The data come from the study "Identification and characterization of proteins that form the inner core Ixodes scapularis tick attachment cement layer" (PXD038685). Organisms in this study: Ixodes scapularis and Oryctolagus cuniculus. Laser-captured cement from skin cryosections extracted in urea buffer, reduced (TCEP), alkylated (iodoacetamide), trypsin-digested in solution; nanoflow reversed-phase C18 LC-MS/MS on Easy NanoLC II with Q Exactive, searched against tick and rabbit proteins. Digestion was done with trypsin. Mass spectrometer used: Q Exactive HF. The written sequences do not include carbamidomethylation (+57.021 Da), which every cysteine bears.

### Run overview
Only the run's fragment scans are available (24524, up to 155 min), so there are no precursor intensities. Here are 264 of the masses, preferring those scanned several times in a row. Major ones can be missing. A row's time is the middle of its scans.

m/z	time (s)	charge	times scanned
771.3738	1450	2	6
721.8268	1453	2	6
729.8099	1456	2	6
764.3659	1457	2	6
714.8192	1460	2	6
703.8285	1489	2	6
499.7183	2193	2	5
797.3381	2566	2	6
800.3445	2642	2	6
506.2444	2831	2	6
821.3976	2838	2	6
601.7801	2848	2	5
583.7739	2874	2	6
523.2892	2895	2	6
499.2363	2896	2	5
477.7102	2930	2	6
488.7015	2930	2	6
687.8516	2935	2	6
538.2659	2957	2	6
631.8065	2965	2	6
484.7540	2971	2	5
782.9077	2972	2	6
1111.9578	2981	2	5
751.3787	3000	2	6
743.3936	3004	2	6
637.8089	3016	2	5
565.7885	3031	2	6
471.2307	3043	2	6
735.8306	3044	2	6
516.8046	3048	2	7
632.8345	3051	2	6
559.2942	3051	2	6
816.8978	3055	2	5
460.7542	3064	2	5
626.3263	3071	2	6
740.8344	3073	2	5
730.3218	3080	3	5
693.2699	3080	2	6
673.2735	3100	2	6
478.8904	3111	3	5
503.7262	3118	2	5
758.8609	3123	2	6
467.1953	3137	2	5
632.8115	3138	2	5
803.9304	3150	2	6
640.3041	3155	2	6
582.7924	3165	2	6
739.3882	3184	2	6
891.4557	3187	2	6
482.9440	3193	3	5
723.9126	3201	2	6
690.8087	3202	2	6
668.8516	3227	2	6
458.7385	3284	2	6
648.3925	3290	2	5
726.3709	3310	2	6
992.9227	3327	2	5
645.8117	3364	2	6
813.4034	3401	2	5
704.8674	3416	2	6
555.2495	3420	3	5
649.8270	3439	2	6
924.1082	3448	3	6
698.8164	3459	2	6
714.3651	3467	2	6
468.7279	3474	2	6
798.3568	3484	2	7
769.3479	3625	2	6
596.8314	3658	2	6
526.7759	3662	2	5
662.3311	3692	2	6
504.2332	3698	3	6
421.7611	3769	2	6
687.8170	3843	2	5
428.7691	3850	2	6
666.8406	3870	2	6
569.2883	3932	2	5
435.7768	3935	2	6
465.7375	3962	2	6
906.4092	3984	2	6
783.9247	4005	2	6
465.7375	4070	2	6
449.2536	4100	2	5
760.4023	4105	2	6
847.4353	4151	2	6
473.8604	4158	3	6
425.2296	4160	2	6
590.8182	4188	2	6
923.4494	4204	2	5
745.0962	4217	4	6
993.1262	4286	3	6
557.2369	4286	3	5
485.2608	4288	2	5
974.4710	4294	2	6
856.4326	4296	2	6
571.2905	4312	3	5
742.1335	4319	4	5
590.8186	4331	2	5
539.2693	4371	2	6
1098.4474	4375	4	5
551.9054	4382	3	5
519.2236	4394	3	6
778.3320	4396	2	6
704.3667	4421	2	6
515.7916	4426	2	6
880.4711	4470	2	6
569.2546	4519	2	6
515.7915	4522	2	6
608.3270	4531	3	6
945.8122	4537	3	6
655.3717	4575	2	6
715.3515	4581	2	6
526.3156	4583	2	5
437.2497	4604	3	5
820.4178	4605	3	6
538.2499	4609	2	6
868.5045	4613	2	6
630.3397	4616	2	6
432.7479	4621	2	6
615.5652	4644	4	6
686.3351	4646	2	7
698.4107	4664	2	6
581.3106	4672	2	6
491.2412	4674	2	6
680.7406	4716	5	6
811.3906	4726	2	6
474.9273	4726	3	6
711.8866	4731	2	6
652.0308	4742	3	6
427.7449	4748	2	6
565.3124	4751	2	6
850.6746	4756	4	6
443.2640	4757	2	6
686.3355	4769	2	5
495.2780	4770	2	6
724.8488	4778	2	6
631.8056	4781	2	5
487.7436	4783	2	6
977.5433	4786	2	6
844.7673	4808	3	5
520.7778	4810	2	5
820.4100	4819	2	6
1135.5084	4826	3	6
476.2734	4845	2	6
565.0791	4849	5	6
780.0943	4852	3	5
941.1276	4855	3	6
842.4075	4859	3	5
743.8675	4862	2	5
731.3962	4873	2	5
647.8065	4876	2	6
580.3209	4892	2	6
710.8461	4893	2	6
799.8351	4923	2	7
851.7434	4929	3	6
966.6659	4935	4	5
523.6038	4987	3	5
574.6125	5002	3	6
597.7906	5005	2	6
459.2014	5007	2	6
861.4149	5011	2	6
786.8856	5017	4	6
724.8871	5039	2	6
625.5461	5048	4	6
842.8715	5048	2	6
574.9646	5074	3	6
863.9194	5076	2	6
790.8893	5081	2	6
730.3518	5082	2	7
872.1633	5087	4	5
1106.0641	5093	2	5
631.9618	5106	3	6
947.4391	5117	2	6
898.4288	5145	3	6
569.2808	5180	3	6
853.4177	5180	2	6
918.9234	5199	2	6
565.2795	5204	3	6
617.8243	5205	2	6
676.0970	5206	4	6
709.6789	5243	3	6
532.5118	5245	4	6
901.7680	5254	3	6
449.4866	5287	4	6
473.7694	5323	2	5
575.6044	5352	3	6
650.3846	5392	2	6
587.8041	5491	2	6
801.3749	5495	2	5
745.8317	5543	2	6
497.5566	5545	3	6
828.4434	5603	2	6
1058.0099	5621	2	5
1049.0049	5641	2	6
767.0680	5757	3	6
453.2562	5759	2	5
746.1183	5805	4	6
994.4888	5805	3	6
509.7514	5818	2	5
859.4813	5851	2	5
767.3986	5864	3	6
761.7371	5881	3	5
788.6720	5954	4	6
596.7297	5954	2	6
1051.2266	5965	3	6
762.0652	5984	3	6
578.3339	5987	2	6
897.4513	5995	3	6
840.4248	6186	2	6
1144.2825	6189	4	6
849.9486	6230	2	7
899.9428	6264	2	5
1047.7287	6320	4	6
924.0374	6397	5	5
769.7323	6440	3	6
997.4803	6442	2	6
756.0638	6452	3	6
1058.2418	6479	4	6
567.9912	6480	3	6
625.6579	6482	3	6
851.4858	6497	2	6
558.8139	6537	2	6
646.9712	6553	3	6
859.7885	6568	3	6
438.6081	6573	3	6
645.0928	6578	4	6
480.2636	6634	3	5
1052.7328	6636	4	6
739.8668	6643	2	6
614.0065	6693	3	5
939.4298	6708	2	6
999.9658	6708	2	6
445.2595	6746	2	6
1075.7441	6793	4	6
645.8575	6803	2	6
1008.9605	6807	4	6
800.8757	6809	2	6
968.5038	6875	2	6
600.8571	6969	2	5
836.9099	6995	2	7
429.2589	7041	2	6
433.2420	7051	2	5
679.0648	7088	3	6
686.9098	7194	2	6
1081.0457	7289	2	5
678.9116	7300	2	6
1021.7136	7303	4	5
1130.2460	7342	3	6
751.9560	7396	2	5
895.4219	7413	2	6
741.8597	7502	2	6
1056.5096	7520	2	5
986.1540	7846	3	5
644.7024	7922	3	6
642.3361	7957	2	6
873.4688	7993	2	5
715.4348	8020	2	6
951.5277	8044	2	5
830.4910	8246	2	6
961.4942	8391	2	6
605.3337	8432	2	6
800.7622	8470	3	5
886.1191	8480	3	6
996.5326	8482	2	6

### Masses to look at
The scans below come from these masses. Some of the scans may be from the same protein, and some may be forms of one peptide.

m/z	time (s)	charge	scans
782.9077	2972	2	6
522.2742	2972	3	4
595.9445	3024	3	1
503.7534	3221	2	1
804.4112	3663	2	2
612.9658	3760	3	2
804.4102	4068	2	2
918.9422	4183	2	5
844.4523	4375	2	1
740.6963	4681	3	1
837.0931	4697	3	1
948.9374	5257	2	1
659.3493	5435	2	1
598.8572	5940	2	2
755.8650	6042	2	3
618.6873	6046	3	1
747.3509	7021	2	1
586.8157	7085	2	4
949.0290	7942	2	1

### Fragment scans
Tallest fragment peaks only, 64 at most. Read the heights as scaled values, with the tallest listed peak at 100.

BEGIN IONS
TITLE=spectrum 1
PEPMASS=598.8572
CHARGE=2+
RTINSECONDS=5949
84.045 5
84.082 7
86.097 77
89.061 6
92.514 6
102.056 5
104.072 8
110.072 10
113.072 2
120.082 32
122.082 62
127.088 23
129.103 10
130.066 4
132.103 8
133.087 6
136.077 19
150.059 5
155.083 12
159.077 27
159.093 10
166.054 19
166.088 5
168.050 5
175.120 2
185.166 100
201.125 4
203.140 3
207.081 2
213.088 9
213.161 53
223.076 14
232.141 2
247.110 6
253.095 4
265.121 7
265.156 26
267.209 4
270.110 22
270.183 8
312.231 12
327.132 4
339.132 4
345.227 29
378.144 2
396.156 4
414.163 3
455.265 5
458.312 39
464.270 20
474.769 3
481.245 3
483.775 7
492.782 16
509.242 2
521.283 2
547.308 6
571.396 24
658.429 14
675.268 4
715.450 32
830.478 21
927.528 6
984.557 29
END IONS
Annotation: none made
Possible peptides: no reliable match

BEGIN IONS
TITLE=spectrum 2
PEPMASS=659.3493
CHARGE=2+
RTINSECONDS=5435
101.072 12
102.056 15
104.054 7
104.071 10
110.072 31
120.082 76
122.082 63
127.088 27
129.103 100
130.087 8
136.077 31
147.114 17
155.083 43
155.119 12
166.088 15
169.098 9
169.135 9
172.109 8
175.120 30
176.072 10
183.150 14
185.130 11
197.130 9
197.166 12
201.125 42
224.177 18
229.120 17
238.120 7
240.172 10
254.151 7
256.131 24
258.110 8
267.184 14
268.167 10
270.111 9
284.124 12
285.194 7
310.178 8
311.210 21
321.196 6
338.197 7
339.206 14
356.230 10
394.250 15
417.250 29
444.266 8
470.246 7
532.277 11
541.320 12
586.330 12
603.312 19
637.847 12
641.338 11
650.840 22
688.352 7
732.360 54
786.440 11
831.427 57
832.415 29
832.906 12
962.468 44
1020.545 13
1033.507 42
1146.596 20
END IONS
Annotation:
y1+: 175.120
y3+: 417.250
y4+: 532.277
y5+: 603.312
y6+: 732.360
y7+: 831.427
y8+: 962.468
y9+: 1033.507
y10+: 1146.596
b1+: 172.109
b2+: 285.194
b3+: 356.230
b2-H2O+: 267.184
b2-NH3+: 268.167
b3-NH3+: 339.206
b4-NH3+: 470.246
parent-NH3++: 650.840
imm E: 102.056
imm M: 104.054
Possible peptides:
#1 (+43.01)-KLAMVEADLER, 80%
#2 K(+43.01)LAMVEADLER, 5%

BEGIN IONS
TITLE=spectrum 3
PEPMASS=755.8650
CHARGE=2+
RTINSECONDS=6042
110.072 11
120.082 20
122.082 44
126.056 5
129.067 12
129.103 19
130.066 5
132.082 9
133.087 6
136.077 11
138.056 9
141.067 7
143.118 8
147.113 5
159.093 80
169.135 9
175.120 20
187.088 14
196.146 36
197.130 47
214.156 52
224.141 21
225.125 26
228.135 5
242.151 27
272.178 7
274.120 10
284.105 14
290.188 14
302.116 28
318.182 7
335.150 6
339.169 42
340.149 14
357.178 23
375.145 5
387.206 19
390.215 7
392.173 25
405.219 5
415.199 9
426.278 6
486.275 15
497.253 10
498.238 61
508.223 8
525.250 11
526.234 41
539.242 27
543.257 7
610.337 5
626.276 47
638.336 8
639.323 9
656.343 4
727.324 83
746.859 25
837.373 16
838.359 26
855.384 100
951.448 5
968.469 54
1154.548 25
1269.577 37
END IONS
Annotation:
y1+: 175.120
y2+: 335.150
y3+: 392.173
y4+: 539.242
y5+: 626.276
y6+: 727.324
y7+: 855.384
y8+: 968.469
y9+: 1154.548
y10+: 1269.577
b2+: 242.151
b3+: 357.178
b4+: 543.257
b5+: 656.343
y3-NH3+: 375.145
y7-H2O+: 837.373
y7-NH3+: 838.359
y8-NH3+: 951.448
b2-H2O+: 224.141
b2-NH3+: 225.125
b3-H2O+: 339.169
b3-NH3+: 340.149
b4-H2O+: 525.250
b4-NH3+: 526.234
b5-H2O+: 638.336
b5-NH3+: 639.323
a2+: 214.156
parent-H2O++: 746.859
internal DW-CO: 274.120
internal DW: 302.116
internal LDW: 415.199
imm F: 120.082
imm W: 159.093
Possible peptides:
#1 QLDWLQTSFGCR, 99%

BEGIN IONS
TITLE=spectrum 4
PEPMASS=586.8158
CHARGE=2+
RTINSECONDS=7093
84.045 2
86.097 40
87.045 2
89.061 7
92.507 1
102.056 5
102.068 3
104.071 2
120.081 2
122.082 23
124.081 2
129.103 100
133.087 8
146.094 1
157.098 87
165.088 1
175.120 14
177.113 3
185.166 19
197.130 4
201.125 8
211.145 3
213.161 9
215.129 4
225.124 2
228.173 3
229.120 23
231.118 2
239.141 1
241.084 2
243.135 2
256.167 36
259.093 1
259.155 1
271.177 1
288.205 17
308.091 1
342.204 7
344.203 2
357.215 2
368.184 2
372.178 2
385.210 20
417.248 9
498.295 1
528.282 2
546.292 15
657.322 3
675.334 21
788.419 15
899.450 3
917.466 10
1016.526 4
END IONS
Annotation:
y1+: 175.120
y2+: 288.205
y3+: 417.248
y4+: 546.292
y5+: 675.334
y6+: 788.419
y7+: 917.466
y8+: 1016.526
b1+: 157.098
b2+: 256.167
b3+: 385.210
b4+: 498.295
y2-NH3+: 271.177
y4-H2O+: 528.282
y5-H2O+: 657.322
y7-H2O+: 899.450
a1+: 129.103
a2+: 228.173
a3+: 357.215
internal VE-CO: 201.125
internal EL-H2O: 225.124
internal VE: 229.120
internal EE-H2O: 241.084
internal EL: 243.135
internal EE: 259.093
internal VEL: 342.204
internal ELE: 372.178
imm E-H2O: 84.045
imm L/I: 86.097
imm E: 102.056
Possible peptides:
#1 (+43.01)-IVELEEELR, 90%

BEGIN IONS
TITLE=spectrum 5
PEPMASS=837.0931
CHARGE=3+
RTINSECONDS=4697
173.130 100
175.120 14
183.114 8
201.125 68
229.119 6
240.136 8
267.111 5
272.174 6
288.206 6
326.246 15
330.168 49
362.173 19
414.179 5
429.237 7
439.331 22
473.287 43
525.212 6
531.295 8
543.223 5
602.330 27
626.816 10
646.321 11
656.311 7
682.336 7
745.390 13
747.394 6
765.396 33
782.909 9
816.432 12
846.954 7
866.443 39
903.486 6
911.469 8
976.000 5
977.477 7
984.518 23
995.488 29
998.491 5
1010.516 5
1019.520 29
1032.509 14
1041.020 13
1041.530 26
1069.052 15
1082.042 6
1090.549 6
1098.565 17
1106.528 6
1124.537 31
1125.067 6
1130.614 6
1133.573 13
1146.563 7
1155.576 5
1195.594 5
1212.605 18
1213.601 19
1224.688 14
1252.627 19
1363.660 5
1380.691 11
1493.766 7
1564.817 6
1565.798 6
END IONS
Annotation: none made
Possible peptides: no peptide assigned

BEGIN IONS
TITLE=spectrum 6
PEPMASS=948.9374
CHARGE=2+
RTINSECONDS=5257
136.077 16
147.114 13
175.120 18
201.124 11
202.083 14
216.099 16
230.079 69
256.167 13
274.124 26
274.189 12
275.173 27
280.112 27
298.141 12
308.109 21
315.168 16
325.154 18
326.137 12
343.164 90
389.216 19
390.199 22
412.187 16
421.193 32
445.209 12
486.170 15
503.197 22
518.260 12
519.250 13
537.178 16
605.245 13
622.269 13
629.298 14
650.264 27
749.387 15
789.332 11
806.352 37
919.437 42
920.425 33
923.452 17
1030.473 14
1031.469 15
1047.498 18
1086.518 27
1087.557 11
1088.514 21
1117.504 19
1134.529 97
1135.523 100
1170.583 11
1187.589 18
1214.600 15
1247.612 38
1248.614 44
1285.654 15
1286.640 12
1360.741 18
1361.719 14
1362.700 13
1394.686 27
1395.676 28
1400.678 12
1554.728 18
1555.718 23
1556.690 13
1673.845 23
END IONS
Annotation:
y1+: 147.114
y3+: 275.173
y4+: 389.216
y5+: 518.260
y7+: 806.352
y8+: 919.437
y9+: 1047.498
y10+: 1134.529
y11+: 1247.612
y12+: 1394.686
y13+: 1554.728
b2+: 230.079
b3+: 343.164
b4+: 503.197
b5+: 650.264
y2-NH3+: 201.124
y6-NH3+: 629.298
y7-NH3+: 789.332
y9-NH3+: 1030.473
y10-NH3+: 1117.504
b3-H2O+: 325.154
b3-NH3+: 326.137
b4-NH3+: 486.170
a2+: 202.083
a3+: 315.168
a5+: 622.269
internal SQ: 216.099
internal IC: 274.124
internal CF-CO: 280.112
internal CF: 308.109
internal ICF: 421.193
y9-NH3+ isotope: 1031.469
y10+ isotope: 1135.523
y11+ isotope: 1248.614
Possible peptides:
#1 NDICFISQLCQENGAK, 99%

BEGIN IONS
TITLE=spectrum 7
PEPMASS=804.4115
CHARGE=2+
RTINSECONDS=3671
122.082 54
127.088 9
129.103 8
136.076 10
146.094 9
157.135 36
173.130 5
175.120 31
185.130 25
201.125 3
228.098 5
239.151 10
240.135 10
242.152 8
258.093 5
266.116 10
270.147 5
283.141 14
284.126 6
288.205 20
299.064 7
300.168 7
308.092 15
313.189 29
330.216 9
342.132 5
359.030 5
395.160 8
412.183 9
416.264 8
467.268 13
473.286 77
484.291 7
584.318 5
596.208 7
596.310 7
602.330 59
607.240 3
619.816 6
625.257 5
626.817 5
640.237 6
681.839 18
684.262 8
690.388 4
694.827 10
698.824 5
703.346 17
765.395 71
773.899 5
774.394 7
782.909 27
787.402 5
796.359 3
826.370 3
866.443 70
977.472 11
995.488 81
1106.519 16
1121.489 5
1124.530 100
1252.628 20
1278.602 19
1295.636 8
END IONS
Annotation:
y1+: 175.120
y2+: 288.205
y3+: 416.264
y4+: 473.286
y5+: 602.330
y6+: 765.395
y7+: 866.443
y8+: 995.488
y9+: 1124.530
y10+: 1295.636
b2+: 185.130
b3+: 313.189
b4+: 484.291
y5-H2O+: 584.318
y8-H2O+: 977.472
y9-H2O+: 1106.519
y10-NH3+: 1278.602
y11-H2O++: 703.346
b4-NH3+: 467.268
b5-NH3+: 596.310
a2+: 157.135
internal LQ: 242.152
internal QK(+43.01): 300.168
imm Y: 136.076
Possible peptides:
#1 ALQK(+43.01)EETYEGQIR, 90%

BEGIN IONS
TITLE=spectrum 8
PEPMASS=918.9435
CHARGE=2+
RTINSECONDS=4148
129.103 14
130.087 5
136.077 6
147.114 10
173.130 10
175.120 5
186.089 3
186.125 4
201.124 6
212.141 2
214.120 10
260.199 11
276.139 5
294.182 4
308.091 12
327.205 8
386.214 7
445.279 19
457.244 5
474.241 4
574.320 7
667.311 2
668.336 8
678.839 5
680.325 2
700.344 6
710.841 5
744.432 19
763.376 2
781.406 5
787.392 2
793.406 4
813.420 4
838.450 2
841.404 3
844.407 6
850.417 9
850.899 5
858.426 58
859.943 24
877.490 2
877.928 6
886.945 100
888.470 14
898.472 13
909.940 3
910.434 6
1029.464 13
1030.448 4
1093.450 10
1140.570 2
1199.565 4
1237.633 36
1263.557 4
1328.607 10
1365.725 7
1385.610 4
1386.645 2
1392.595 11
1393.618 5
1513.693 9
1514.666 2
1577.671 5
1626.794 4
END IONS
Annotation:
y1+: 147.114
y2+: 260.199
y4+: 445.279
y5+: 574.320
y7+: 744.432
y12++: 710.841
b2+: 201.124
b9+: 1093.450
b11+: 1263.557
b12+: 1392.595
b14+: 1577.671
y1-H2O+: 129.103
y1-NH3+: 130.087
y12-CH4SO++: 678.839
b11-CH4SO+: 1199.565
b12-CH4SO+: 1328.607
a2+: 173.130
parent-CH4SO++: 886.945
parent-H2O++: 909.940
parent-NH3++: 910.434
Possible peptides:
#1 SITDEERM(+15.99)DGLEGQLK, 90%

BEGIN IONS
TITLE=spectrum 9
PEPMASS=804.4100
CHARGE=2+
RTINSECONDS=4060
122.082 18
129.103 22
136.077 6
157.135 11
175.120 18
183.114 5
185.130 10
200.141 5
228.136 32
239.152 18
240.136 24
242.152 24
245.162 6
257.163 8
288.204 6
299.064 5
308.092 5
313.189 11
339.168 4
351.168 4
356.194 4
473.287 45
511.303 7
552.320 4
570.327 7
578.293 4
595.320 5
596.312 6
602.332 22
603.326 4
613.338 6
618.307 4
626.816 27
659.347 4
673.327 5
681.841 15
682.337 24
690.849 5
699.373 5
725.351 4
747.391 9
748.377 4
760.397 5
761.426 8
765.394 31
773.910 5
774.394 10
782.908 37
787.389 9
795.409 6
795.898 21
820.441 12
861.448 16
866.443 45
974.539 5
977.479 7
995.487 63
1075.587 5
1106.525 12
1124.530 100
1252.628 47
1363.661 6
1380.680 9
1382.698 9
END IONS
Same precursor as scan 7, but 6 min later. A modification may sit on another residue here, which would move the fragments between the two sites. The peaks in common include that scan's y1+, y2+, y4+, y5+, y6+, y7+, y8+ and y9+.
Annotation:
y1+: 175.120
y2+: 288.204
y4+: 473.287
y5+: 602.332
y6+: 765.394
y7+: 866.443
y8+: 995.487
y9+: 1124.530
y10+: 1252.628
y10++: 626.816
y11+: 1380.680
y11++: 690.849
y12++: 747.391
b2+: 228.136
b3+: 356.194
b5+: 613.338
y8-H2O+: 977.479
y9-H2O+: 1106.525
y10-NH3++: 618.307
y11-NH3+: 1363.661
y11-H2O++: 681.841
y11-NH3++: 682.337
b3-NH3+: 339.168
b5-H2O+: 595.320
b5-NH3+: 596.312
b6-NH3+: 725.351
a2+: 200.141
parent-H2O++: 795.409
parent-NH3++: 795.898
internal LQ: 242.152
internal QK: 257.163
imm Y: 136.077
Possible peptides:
#1 (+43.01)-ALQKEETYEGQIR, 85%

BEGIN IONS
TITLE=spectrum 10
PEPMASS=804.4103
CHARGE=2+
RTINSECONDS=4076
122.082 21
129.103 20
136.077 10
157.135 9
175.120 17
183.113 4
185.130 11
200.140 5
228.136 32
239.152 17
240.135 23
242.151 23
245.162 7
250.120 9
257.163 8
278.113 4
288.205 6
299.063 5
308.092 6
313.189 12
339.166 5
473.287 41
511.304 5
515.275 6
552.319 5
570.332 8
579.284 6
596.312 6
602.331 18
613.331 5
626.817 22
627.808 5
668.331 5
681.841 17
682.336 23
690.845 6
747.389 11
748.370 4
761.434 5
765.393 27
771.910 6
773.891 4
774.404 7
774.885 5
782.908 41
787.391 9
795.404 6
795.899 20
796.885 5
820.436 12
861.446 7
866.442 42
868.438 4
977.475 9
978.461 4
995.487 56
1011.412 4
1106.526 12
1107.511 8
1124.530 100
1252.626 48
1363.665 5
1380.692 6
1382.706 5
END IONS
Same precursor as scan 9 and at about the same time. The peaks in common include scan 9's y7+, y8+, y9+, y10+, y10++, y11+, y11++ and y12++.
Annotation:
y1+: 175.120
y2+: 288.205
y4+: 473.287
y5+: 602.331
y6+: 765.393
y7+: 866.442
y8+: 995.487
y9+: 1124.530
y10+: 1252.626
y10++: 626.817
y11+: 1380.692
y11++: 690.845
y12++: 747.389
b2+: 228.136
b5+: 613.331
y6-NH3+: 748.370
y8-H2O+: 977.475
y8-NH3+: 978.461
y9-H2O+: 1106.526
y9-NH3+: 1107.511
y11-NH3+: 1363.665
y11-H2O++: 681.841
y11-NH3++: 682.336
b3-NH3+: 339.166
b5-NH3+: 596.312
a2+: 200.140
parent-H2O++: 795.404
parent-NH3++: 795.899
internal LQ: 242.151
internal QK: 257.163
imm Y: 136.077
Possible peptides:
#1 (+43.01)-ALQKEETYEGQIR, 90%

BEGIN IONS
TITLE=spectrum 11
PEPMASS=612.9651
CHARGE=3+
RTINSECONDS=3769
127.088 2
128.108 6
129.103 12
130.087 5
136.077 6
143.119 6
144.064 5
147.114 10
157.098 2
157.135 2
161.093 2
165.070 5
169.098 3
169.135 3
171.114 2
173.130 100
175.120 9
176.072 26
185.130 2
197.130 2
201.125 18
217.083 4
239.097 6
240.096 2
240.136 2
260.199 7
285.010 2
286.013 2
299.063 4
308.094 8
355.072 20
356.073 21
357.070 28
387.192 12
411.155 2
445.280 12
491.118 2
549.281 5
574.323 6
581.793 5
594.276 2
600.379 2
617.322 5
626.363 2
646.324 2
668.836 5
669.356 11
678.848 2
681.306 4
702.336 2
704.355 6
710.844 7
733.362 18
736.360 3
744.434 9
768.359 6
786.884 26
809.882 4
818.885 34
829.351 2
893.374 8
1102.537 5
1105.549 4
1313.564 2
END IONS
Same neutral mass as scan 8, at another charge, but 6 min earlier. Recurring here: that scan's b2+, y1+, y2+, y4+, y5+, y7+ and y12++.
Annotation:
y1+: 147.114
y2+: 260.199
y4+: 445.280
y5+: 574.323
y7+: 744.434
y11++: 646.324
y12++: 710.844
y13++: 768.359
y14++: 818.885
b2+: 201.125
y1-H2O+: 129.103
y1-NH3+: 130.087
y12-CH4SO++: 678.848
y12-NH3++: 702.336
y13-CH4SO++: 736.360
y14-CH4SO++: 786.884
y14-H2O++: 809.882
a2+: 173.130
internal GL-CO: 143.119
internal GL: 171.114
internal TD: 217.083
Possible peptides:
#1 SITDEERM(+15.99)DGLEGQLK, 99%

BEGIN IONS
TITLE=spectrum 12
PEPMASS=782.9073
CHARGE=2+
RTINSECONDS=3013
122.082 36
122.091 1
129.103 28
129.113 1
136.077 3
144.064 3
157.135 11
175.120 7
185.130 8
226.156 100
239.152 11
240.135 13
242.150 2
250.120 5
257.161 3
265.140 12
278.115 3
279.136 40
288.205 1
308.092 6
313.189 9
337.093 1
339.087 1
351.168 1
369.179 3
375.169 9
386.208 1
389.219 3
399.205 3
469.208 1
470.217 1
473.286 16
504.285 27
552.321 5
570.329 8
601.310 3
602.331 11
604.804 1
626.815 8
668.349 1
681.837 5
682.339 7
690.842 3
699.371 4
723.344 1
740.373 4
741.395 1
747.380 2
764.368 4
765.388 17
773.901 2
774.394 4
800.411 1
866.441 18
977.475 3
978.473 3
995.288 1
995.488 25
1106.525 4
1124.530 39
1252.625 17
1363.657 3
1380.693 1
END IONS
Compared with scan 9, this peptide measures about 43.01 Da lighter. Recurring here: that scan's y6+, y7+, y8+, y9+, y10+, y10++, y11+ and y11++. Shifted by that mass: that scan's b2+ to 185.130, b3+ to 313.189, b5+ to 570.329.
Annotation:
y1+: 175.120
y2+: 288.205
y4+: 473.286
y5+: 602.331
y6+: 765.388
y7+: 866.441
y8+: 995.488
y9+: 1124.530
y10+: 1252.625
y10++: 626.815
y11+: 1380.693
y11++: 690.842
b2+: 185.130
b3+: 313.189
b5+: 570.329
b6+: 699.371
y8-H2O+: 977.475
y9-H2O+: 1106.525
y11-NH3+: 1363.657
y11-H2O++: 681.837
b5-H2O+: 552.321
b6-NH3+: 682.339
a2+: 157.135
parent-H2O++: 773.901
parent-NH3++: 774.394
internal LQ: 242.150
internal QK: 257.161
internal QKE: 386.208
imm R: 129.113
imm Y: 136.077
y8-H2O+ isotope: 978.473
Possible peptides:
#1 ALQKEETYEGQIR, 99%

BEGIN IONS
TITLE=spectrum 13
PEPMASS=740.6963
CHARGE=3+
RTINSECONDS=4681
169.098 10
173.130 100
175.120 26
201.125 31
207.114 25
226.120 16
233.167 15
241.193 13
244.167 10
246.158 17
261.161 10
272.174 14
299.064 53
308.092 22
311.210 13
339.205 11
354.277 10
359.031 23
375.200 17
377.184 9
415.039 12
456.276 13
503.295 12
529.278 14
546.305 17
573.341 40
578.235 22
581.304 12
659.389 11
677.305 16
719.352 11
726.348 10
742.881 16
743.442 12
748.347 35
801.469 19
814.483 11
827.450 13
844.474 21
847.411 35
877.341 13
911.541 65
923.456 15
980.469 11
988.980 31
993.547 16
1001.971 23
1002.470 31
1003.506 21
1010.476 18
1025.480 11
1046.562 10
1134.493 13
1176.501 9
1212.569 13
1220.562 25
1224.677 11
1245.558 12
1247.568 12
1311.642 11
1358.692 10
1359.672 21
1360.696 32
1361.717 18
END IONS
Annotation:
y1+: 175.120
y2+: 246.158
y3+: 375.200
y4+: 546.305
y5+: 659.389
y7+: 844.474
y17++: 1010.476
b2+: 201.125
b10+: 1134.493
b11+: 1247.568
b16++: 923.456
y4-NH3+: 529.278
y7-NH3+: 827.450
y17-NH3++: 1001.971
a2+: 173.130
y17-NH3++ isotope: 1002.470
Possible peptides:
#1 SITDEERMDGLEGQLK(+43.01)EAR, 90%

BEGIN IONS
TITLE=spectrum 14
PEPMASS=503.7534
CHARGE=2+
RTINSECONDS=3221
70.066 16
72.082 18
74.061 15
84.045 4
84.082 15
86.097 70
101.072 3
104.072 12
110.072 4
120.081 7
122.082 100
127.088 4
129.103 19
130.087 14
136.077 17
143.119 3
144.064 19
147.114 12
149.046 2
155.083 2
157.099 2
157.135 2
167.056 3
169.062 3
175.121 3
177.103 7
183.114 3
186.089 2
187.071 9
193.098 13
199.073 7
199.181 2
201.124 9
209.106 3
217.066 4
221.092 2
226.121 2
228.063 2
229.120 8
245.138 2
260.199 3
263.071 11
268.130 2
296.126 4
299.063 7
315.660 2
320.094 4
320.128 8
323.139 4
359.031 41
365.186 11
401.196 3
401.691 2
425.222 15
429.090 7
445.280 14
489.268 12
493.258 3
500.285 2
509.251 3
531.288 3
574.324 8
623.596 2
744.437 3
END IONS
Relative to scan 8, the neutral mass is about 830.38 Da lighter. The peaks in common include that scan's y1+, y2+, y4+, y5+ and y7+. Moved by the same mass: that scan's b9+ to 263.071 (b2+ here).
Annotation:
y1+: 147.114
y2+: 260.199
y4+: 445.280
y5+: 574.324
y7+: 744.437
b2+: 263.071
b3+: 320.094
y1-H2O+: 129.103
y1-NH3+: 130.087
b2-CH4SO+: 199.073
imm E-H2O: 84.045
imm K-NH3: 84.082
imm L/I: 86.097
imm Q: 101.072
Possible peptides:
#1 M(+15.99)DGLEGQLK, 99%

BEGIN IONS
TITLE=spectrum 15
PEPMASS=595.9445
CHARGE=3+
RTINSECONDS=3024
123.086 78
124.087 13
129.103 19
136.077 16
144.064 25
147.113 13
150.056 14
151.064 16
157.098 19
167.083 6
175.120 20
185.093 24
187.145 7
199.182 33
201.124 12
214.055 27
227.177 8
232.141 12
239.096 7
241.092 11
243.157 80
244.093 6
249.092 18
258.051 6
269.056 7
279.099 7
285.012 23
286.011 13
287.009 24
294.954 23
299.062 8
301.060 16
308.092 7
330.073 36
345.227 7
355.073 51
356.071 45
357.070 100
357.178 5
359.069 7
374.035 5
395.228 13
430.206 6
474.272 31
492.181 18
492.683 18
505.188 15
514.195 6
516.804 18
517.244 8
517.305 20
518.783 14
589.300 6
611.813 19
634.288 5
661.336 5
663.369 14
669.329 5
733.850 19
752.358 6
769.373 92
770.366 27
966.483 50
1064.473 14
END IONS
Annotation:
y1+: 175.120
y3+: 345.227
y4+: 474.272
y5+: 589.300
y6+: 752.358
y8++: 518.783
y10++: 611.813
y11++: 669.329
y12++: 733.850
y13++: 769.373
b2+: 249.092
b2-CH4SO+: 185.093
imm Y: 136.077
Possible peptides:
#1 TM(+15.99)AEDADRKYDEVAR, 99%

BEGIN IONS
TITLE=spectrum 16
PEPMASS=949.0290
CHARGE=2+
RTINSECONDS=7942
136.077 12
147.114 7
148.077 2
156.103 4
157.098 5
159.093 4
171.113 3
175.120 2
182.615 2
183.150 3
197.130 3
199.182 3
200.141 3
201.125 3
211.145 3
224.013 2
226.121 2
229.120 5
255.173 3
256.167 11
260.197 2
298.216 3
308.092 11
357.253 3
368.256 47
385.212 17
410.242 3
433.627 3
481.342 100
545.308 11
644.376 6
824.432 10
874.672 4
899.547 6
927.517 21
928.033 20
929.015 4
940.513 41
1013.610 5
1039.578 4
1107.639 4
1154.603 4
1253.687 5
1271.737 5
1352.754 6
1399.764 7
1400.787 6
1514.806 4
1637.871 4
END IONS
Compared with scan 4, the neutral mass is about 724.43 Da heavier. The peaks in common include that scan's b1+, b2+ and b3+. Moved by the same mass: scan 4's y1+ to 899.547 (y8+ here), y5+ to 1399.764 (y12+ here).
Annotation:
y1+: 147.114
y2+: 260.197
y5+: 545.308
y6+: 644.376
y8+: 899.547
y12+: 1399.764
b1+: 157.098
b2+: 256.167
b3+: 385.212
b9+: 1154.603
b10+: 1253.687
b11+: 1352.754
b14+: 1637.871
parent-NH3++: 940.513
Possible peptides:
#1 (+43.01)-IVELEEELRVVGNNLK, 90%

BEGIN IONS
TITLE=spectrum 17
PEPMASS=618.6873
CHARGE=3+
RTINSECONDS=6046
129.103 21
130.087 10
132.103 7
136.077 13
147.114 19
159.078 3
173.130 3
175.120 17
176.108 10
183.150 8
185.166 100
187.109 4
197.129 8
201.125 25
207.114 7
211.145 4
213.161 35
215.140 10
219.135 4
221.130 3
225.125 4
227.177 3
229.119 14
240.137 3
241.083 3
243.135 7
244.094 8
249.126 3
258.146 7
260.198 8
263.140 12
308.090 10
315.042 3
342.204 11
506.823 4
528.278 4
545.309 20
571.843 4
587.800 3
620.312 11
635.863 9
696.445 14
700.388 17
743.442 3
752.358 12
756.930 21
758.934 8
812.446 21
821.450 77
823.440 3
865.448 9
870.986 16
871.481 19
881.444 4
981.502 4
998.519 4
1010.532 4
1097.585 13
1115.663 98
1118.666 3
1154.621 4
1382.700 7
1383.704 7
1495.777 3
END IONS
Compared with scan 16, the neutral mass is about 43.00 Da lighter. Shared peaks include that scan's y1+, y2+ and y5+. Moved by the same mass: scan 16's b2+ to 213.161, b3+ to 342.204.
Annotation:
y1+: 147.114
y2+: 260.198
y5+: 545.309
y7+: 743.442
y9++: 506.823
y11++: 635.863
y12++: 700.388
y13++: 756.930
y14++: 821.450
y15++: 870.986
b2+: 213.161
b3+: 342.204
y1-H2O+: 129.103
y1-NH3+: 130.087
y5-NH3+: 528.278
y14-H2O++: 812.446
a2+: 185.166
internal VE-CO: 201.125
internal EL-CO: 215.140
internal EL-H2O: 225.125
internal VE: 229.119
internal EL: 243.135
y15++ isotope: 871.481
Possible peptides:
#1 IVELEEELRVVGNNLK, 99%

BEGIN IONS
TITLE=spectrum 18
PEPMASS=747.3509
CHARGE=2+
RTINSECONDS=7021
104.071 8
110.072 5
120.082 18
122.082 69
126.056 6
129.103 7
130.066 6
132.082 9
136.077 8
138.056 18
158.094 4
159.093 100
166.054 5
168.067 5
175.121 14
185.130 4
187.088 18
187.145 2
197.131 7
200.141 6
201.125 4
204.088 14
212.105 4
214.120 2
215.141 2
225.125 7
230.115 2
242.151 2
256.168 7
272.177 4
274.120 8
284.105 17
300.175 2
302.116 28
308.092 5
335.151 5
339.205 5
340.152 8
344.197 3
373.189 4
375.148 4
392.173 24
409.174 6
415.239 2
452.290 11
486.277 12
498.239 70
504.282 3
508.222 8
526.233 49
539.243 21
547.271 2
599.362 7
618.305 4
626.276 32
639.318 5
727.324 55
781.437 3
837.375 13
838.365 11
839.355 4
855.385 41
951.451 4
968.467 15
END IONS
Compared with scan 3, the neutral mass is about 17.03 Da lighter. The peaks in common include scan 3's y1+, y2+, y3+, y4+, y5+, y6+, y7+ and y8+. Moved by the same mass: scan 3's b2+ to 225.125, b3+ to 340.152, b4+ to 526.233, b5+ to 639.318.
Annotation:
y1+: 175.121
y2+: 335.151
y3+: 392.173
y4+: 539.243
y5+: 626.276
y6+: 727.324
y7+: 855.385
y8+: 968.467
b2+: 225.125
b3+: 340.152
b4+: 526.233
b5+: 639.318
y1-NH3+: 158.094
y3-NH3+: 375.148
y7-H2O+: 837.375
b4-H2O+: 508.222
a2+: 197.131
a4+: 498.239
internal QT-H2O: 212.105
internal QT: 230.115
internal LQ: 242.151
internal WL-CO: 272.177
internal DW-CO: 274.120
internal WL: 300.175
internal DW: 302.116
imm F: 120.082
imm W: 159.093
Possible peptides:
#1 (-17.03)-QLDWLQTSFGCR, 99%

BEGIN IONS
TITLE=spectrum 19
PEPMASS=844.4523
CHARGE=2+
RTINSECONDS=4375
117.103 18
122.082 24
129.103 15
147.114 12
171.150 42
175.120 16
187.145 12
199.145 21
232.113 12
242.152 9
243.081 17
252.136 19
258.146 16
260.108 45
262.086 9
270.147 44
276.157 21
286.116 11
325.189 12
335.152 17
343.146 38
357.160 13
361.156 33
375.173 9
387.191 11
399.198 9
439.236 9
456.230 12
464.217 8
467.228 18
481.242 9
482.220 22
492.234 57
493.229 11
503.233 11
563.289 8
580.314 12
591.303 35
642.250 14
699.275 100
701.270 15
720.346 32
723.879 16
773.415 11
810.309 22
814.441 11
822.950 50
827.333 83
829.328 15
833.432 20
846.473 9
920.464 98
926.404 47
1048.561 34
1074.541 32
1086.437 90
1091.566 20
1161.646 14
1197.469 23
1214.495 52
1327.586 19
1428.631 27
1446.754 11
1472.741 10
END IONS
Annotation: none made
Possible peptides: unassigned

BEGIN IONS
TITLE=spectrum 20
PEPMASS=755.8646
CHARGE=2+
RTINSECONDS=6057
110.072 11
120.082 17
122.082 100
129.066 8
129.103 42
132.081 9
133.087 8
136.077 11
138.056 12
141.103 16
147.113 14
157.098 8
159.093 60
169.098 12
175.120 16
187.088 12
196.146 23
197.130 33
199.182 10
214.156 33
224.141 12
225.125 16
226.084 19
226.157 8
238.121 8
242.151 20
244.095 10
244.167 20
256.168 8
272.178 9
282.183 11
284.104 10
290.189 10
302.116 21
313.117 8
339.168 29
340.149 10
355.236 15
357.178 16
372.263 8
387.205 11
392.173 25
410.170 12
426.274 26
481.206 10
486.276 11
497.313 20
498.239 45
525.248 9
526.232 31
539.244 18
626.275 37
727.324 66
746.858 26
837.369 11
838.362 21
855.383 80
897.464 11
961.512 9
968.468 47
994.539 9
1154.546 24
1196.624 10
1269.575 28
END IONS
The same precursor as scan 3 and at about the same time. Shared peaks include scan 3's y3+, y4+, y5+, y6+, y7+, y8+, y9+ and y10+.
Annotation:
y1+: 175.120
y3+: 392.173
y4+: 539.244
y5+: 626.275
y6+: 727.324
y7+: 855.383
y8+: 968.468
y9+: 1154.546
y10+: 1269.575
b2+: 242.151
b3+: 357.178
y7-H2O+: 837.369
y7-NH3+: 838.362
b2-H2O+: 224.141
b2-NH3+: 225.125
b3-H2O+: 339.168
b3-NH3+: 340.149
b4-H2O+: 525.248
b4-NH3+: 526.232
a2+: 214.156
parent-H2O++: 746.858
internal DW: 302.116
imm F: 120.082
imm W: 159.093
Possible peptides:
#1 QLDWLQTSFGCR, 99%

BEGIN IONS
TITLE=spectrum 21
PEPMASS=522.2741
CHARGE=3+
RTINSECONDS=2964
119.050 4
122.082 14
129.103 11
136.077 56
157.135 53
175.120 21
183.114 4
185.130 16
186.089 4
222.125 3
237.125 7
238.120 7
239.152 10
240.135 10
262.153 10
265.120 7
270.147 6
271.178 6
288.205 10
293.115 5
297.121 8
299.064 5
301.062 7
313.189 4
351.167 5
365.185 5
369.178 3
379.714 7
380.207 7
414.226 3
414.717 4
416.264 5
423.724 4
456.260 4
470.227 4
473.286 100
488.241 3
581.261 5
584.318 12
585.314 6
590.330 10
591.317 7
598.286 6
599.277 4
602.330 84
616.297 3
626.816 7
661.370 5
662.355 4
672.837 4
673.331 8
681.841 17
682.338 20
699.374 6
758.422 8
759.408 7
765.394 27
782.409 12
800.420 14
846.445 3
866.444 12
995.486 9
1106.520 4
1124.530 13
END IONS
Same neutral mass as scan 12, in a different charge state. The peaks in common include scan 12's y2+, y4+, y5+, y6+, y7+, y8+, y9+ and y10++.
Annotation:
y1+: 175.120
y2+: 288.205
y3+: 416.264
y4+: 473.286
y5+: 602.330
y6+: 765.394
y7+: 866.444
y8+: 995.486
y9+: 1124.530
y10++: 626.816
b2+: 185.130
b3+: 313.189
b6+: 699.374
b7+: 800.420
y2-NH3+: 271.178
y4-NH3+: 456.260
y5-H2O+: 584.318
y9-H2O+: 1106.520
y11-H2O++: 681.841
b6-NH3+: 682.338
b7-H2O+: 782.409
a2+: 157.135
internal GQ: 186.089
internal TY-CO: 237.125
internal TY: 265.120
internal YE: 293.115
internal KEET: 488.241
imm Y: 136.077
Possible peptides:
#1 ALQKEETYEGQIR, 99%

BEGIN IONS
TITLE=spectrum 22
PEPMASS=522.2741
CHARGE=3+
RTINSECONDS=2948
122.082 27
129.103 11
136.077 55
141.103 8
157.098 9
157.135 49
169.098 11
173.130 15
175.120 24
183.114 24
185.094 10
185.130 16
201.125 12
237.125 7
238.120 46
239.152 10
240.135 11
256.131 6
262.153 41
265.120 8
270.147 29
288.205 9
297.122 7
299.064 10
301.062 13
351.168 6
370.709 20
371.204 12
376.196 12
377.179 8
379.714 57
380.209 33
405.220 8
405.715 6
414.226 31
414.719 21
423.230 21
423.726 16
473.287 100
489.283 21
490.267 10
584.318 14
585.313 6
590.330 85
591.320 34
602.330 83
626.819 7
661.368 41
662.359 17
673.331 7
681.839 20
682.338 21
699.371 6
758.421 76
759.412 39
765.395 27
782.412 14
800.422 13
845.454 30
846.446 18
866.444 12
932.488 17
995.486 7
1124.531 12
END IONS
Same precursor as scan 21 and at about the same time. The peaks in common include that scan's y2+, y4+, y5+, y6+, y7+, y8+, y9+ and y10++.
Annotation:
y1+: 175.120
y2+: 288.205
y4+: 473.287
y5+: 602.330
y6+: 765.395
y7+: 866.444
y8+: 995.486
y9+: 1124.531
y10++: 626.819
b2+: 185.130
b6+: 699.371
b7+: 800.422
y5-H2O+: 584.318
y11-H2O++: 681.839
b7-H2O+: 782.412
a2+: 157.135
imm Y: 136.077
y11-H2O++ isotope: 682.338
Possible peptides:
#1 ALQKEETYEGQIR, 99%

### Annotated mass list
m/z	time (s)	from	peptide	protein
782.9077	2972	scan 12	ALQKEETYEGQIR	Putative tropomyosin (A0A4D5RAX6)
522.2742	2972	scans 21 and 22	ALQKEETYEGQIR	Putative tropomyosin (A0A4D5RAX6)
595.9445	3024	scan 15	TM(+15.99)AEDADRKYDEVAR	Putative tropomyosin (A0A4D5RAX6)
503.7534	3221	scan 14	M(+15.99)DGLEGQLK	Putative tropomyosin (A0A4D5RAX6)
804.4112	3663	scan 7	ALQK(+43.01)EETYEGQIR	Putative tropomyosin (A0A4D5RAX6)
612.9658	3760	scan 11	SITDEERM(+15.99)DGLEGQLK	Putative tropomyosin (A0A4D5RAX6)
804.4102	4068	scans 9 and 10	(+43.01)-ALQKEETYEGQIR	Putative tropomyosin (A0A4D5RAX6)
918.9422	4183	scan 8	SITDEERM(+15.99)DGLEGQLK	Putative tropomyosin (A0A4D5RAX6)
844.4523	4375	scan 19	no label	-
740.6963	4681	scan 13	SITDEERMDGLEGQLK(+43.01)EAR	Putative tropomyosin (A0A4D5RAX6)
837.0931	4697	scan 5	no label	-
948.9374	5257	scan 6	NDICFISQLCQENGAK	Antimicrobial peptide microplusin (B7QG07)
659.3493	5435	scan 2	(+43.01)-KLAMVEADLER (site uncertain)	Putative tropomyosin (A0A4D5RAX6)
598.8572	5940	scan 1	no label	-
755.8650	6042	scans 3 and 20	QLDWLQTSFGCR	Antimicrobial peptide microplusin (B7QG07)
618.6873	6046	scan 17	IVELEEELRVVGNNLK	Putative tropomyosin (A0A4D5RAX6)
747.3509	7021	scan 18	(-17.03)-QLDWLQTSFGCR	Antimicrobial peptide microplusin (B7QG07)
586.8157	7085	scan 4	(+43.01)-IVELEEELR	Putative tropomyosin (A0A4D5RAX6)
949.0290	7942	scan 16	(+43.01)-IVELEEELRVVGNNLK	Putative tropomyosin (A0A4D5RAX6)

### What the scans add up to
- Scans 2, 4, 7, 8, 9, 10, 11, 12, 13, 14, 15, 16, 17, 21 and 22: 8 peptides of Putative tropomyosin (A0A4D5RAX6). These scans cover residues 122-166, 178-193 and 202-214 of its 305 residues.
- Scans 3, 6, 18 and 20: 2 peptides of Antimicrobial peptide microplusin (IscW_ISCW013355, B7QG07). These scans cover residues 59-86 of its 102 residues.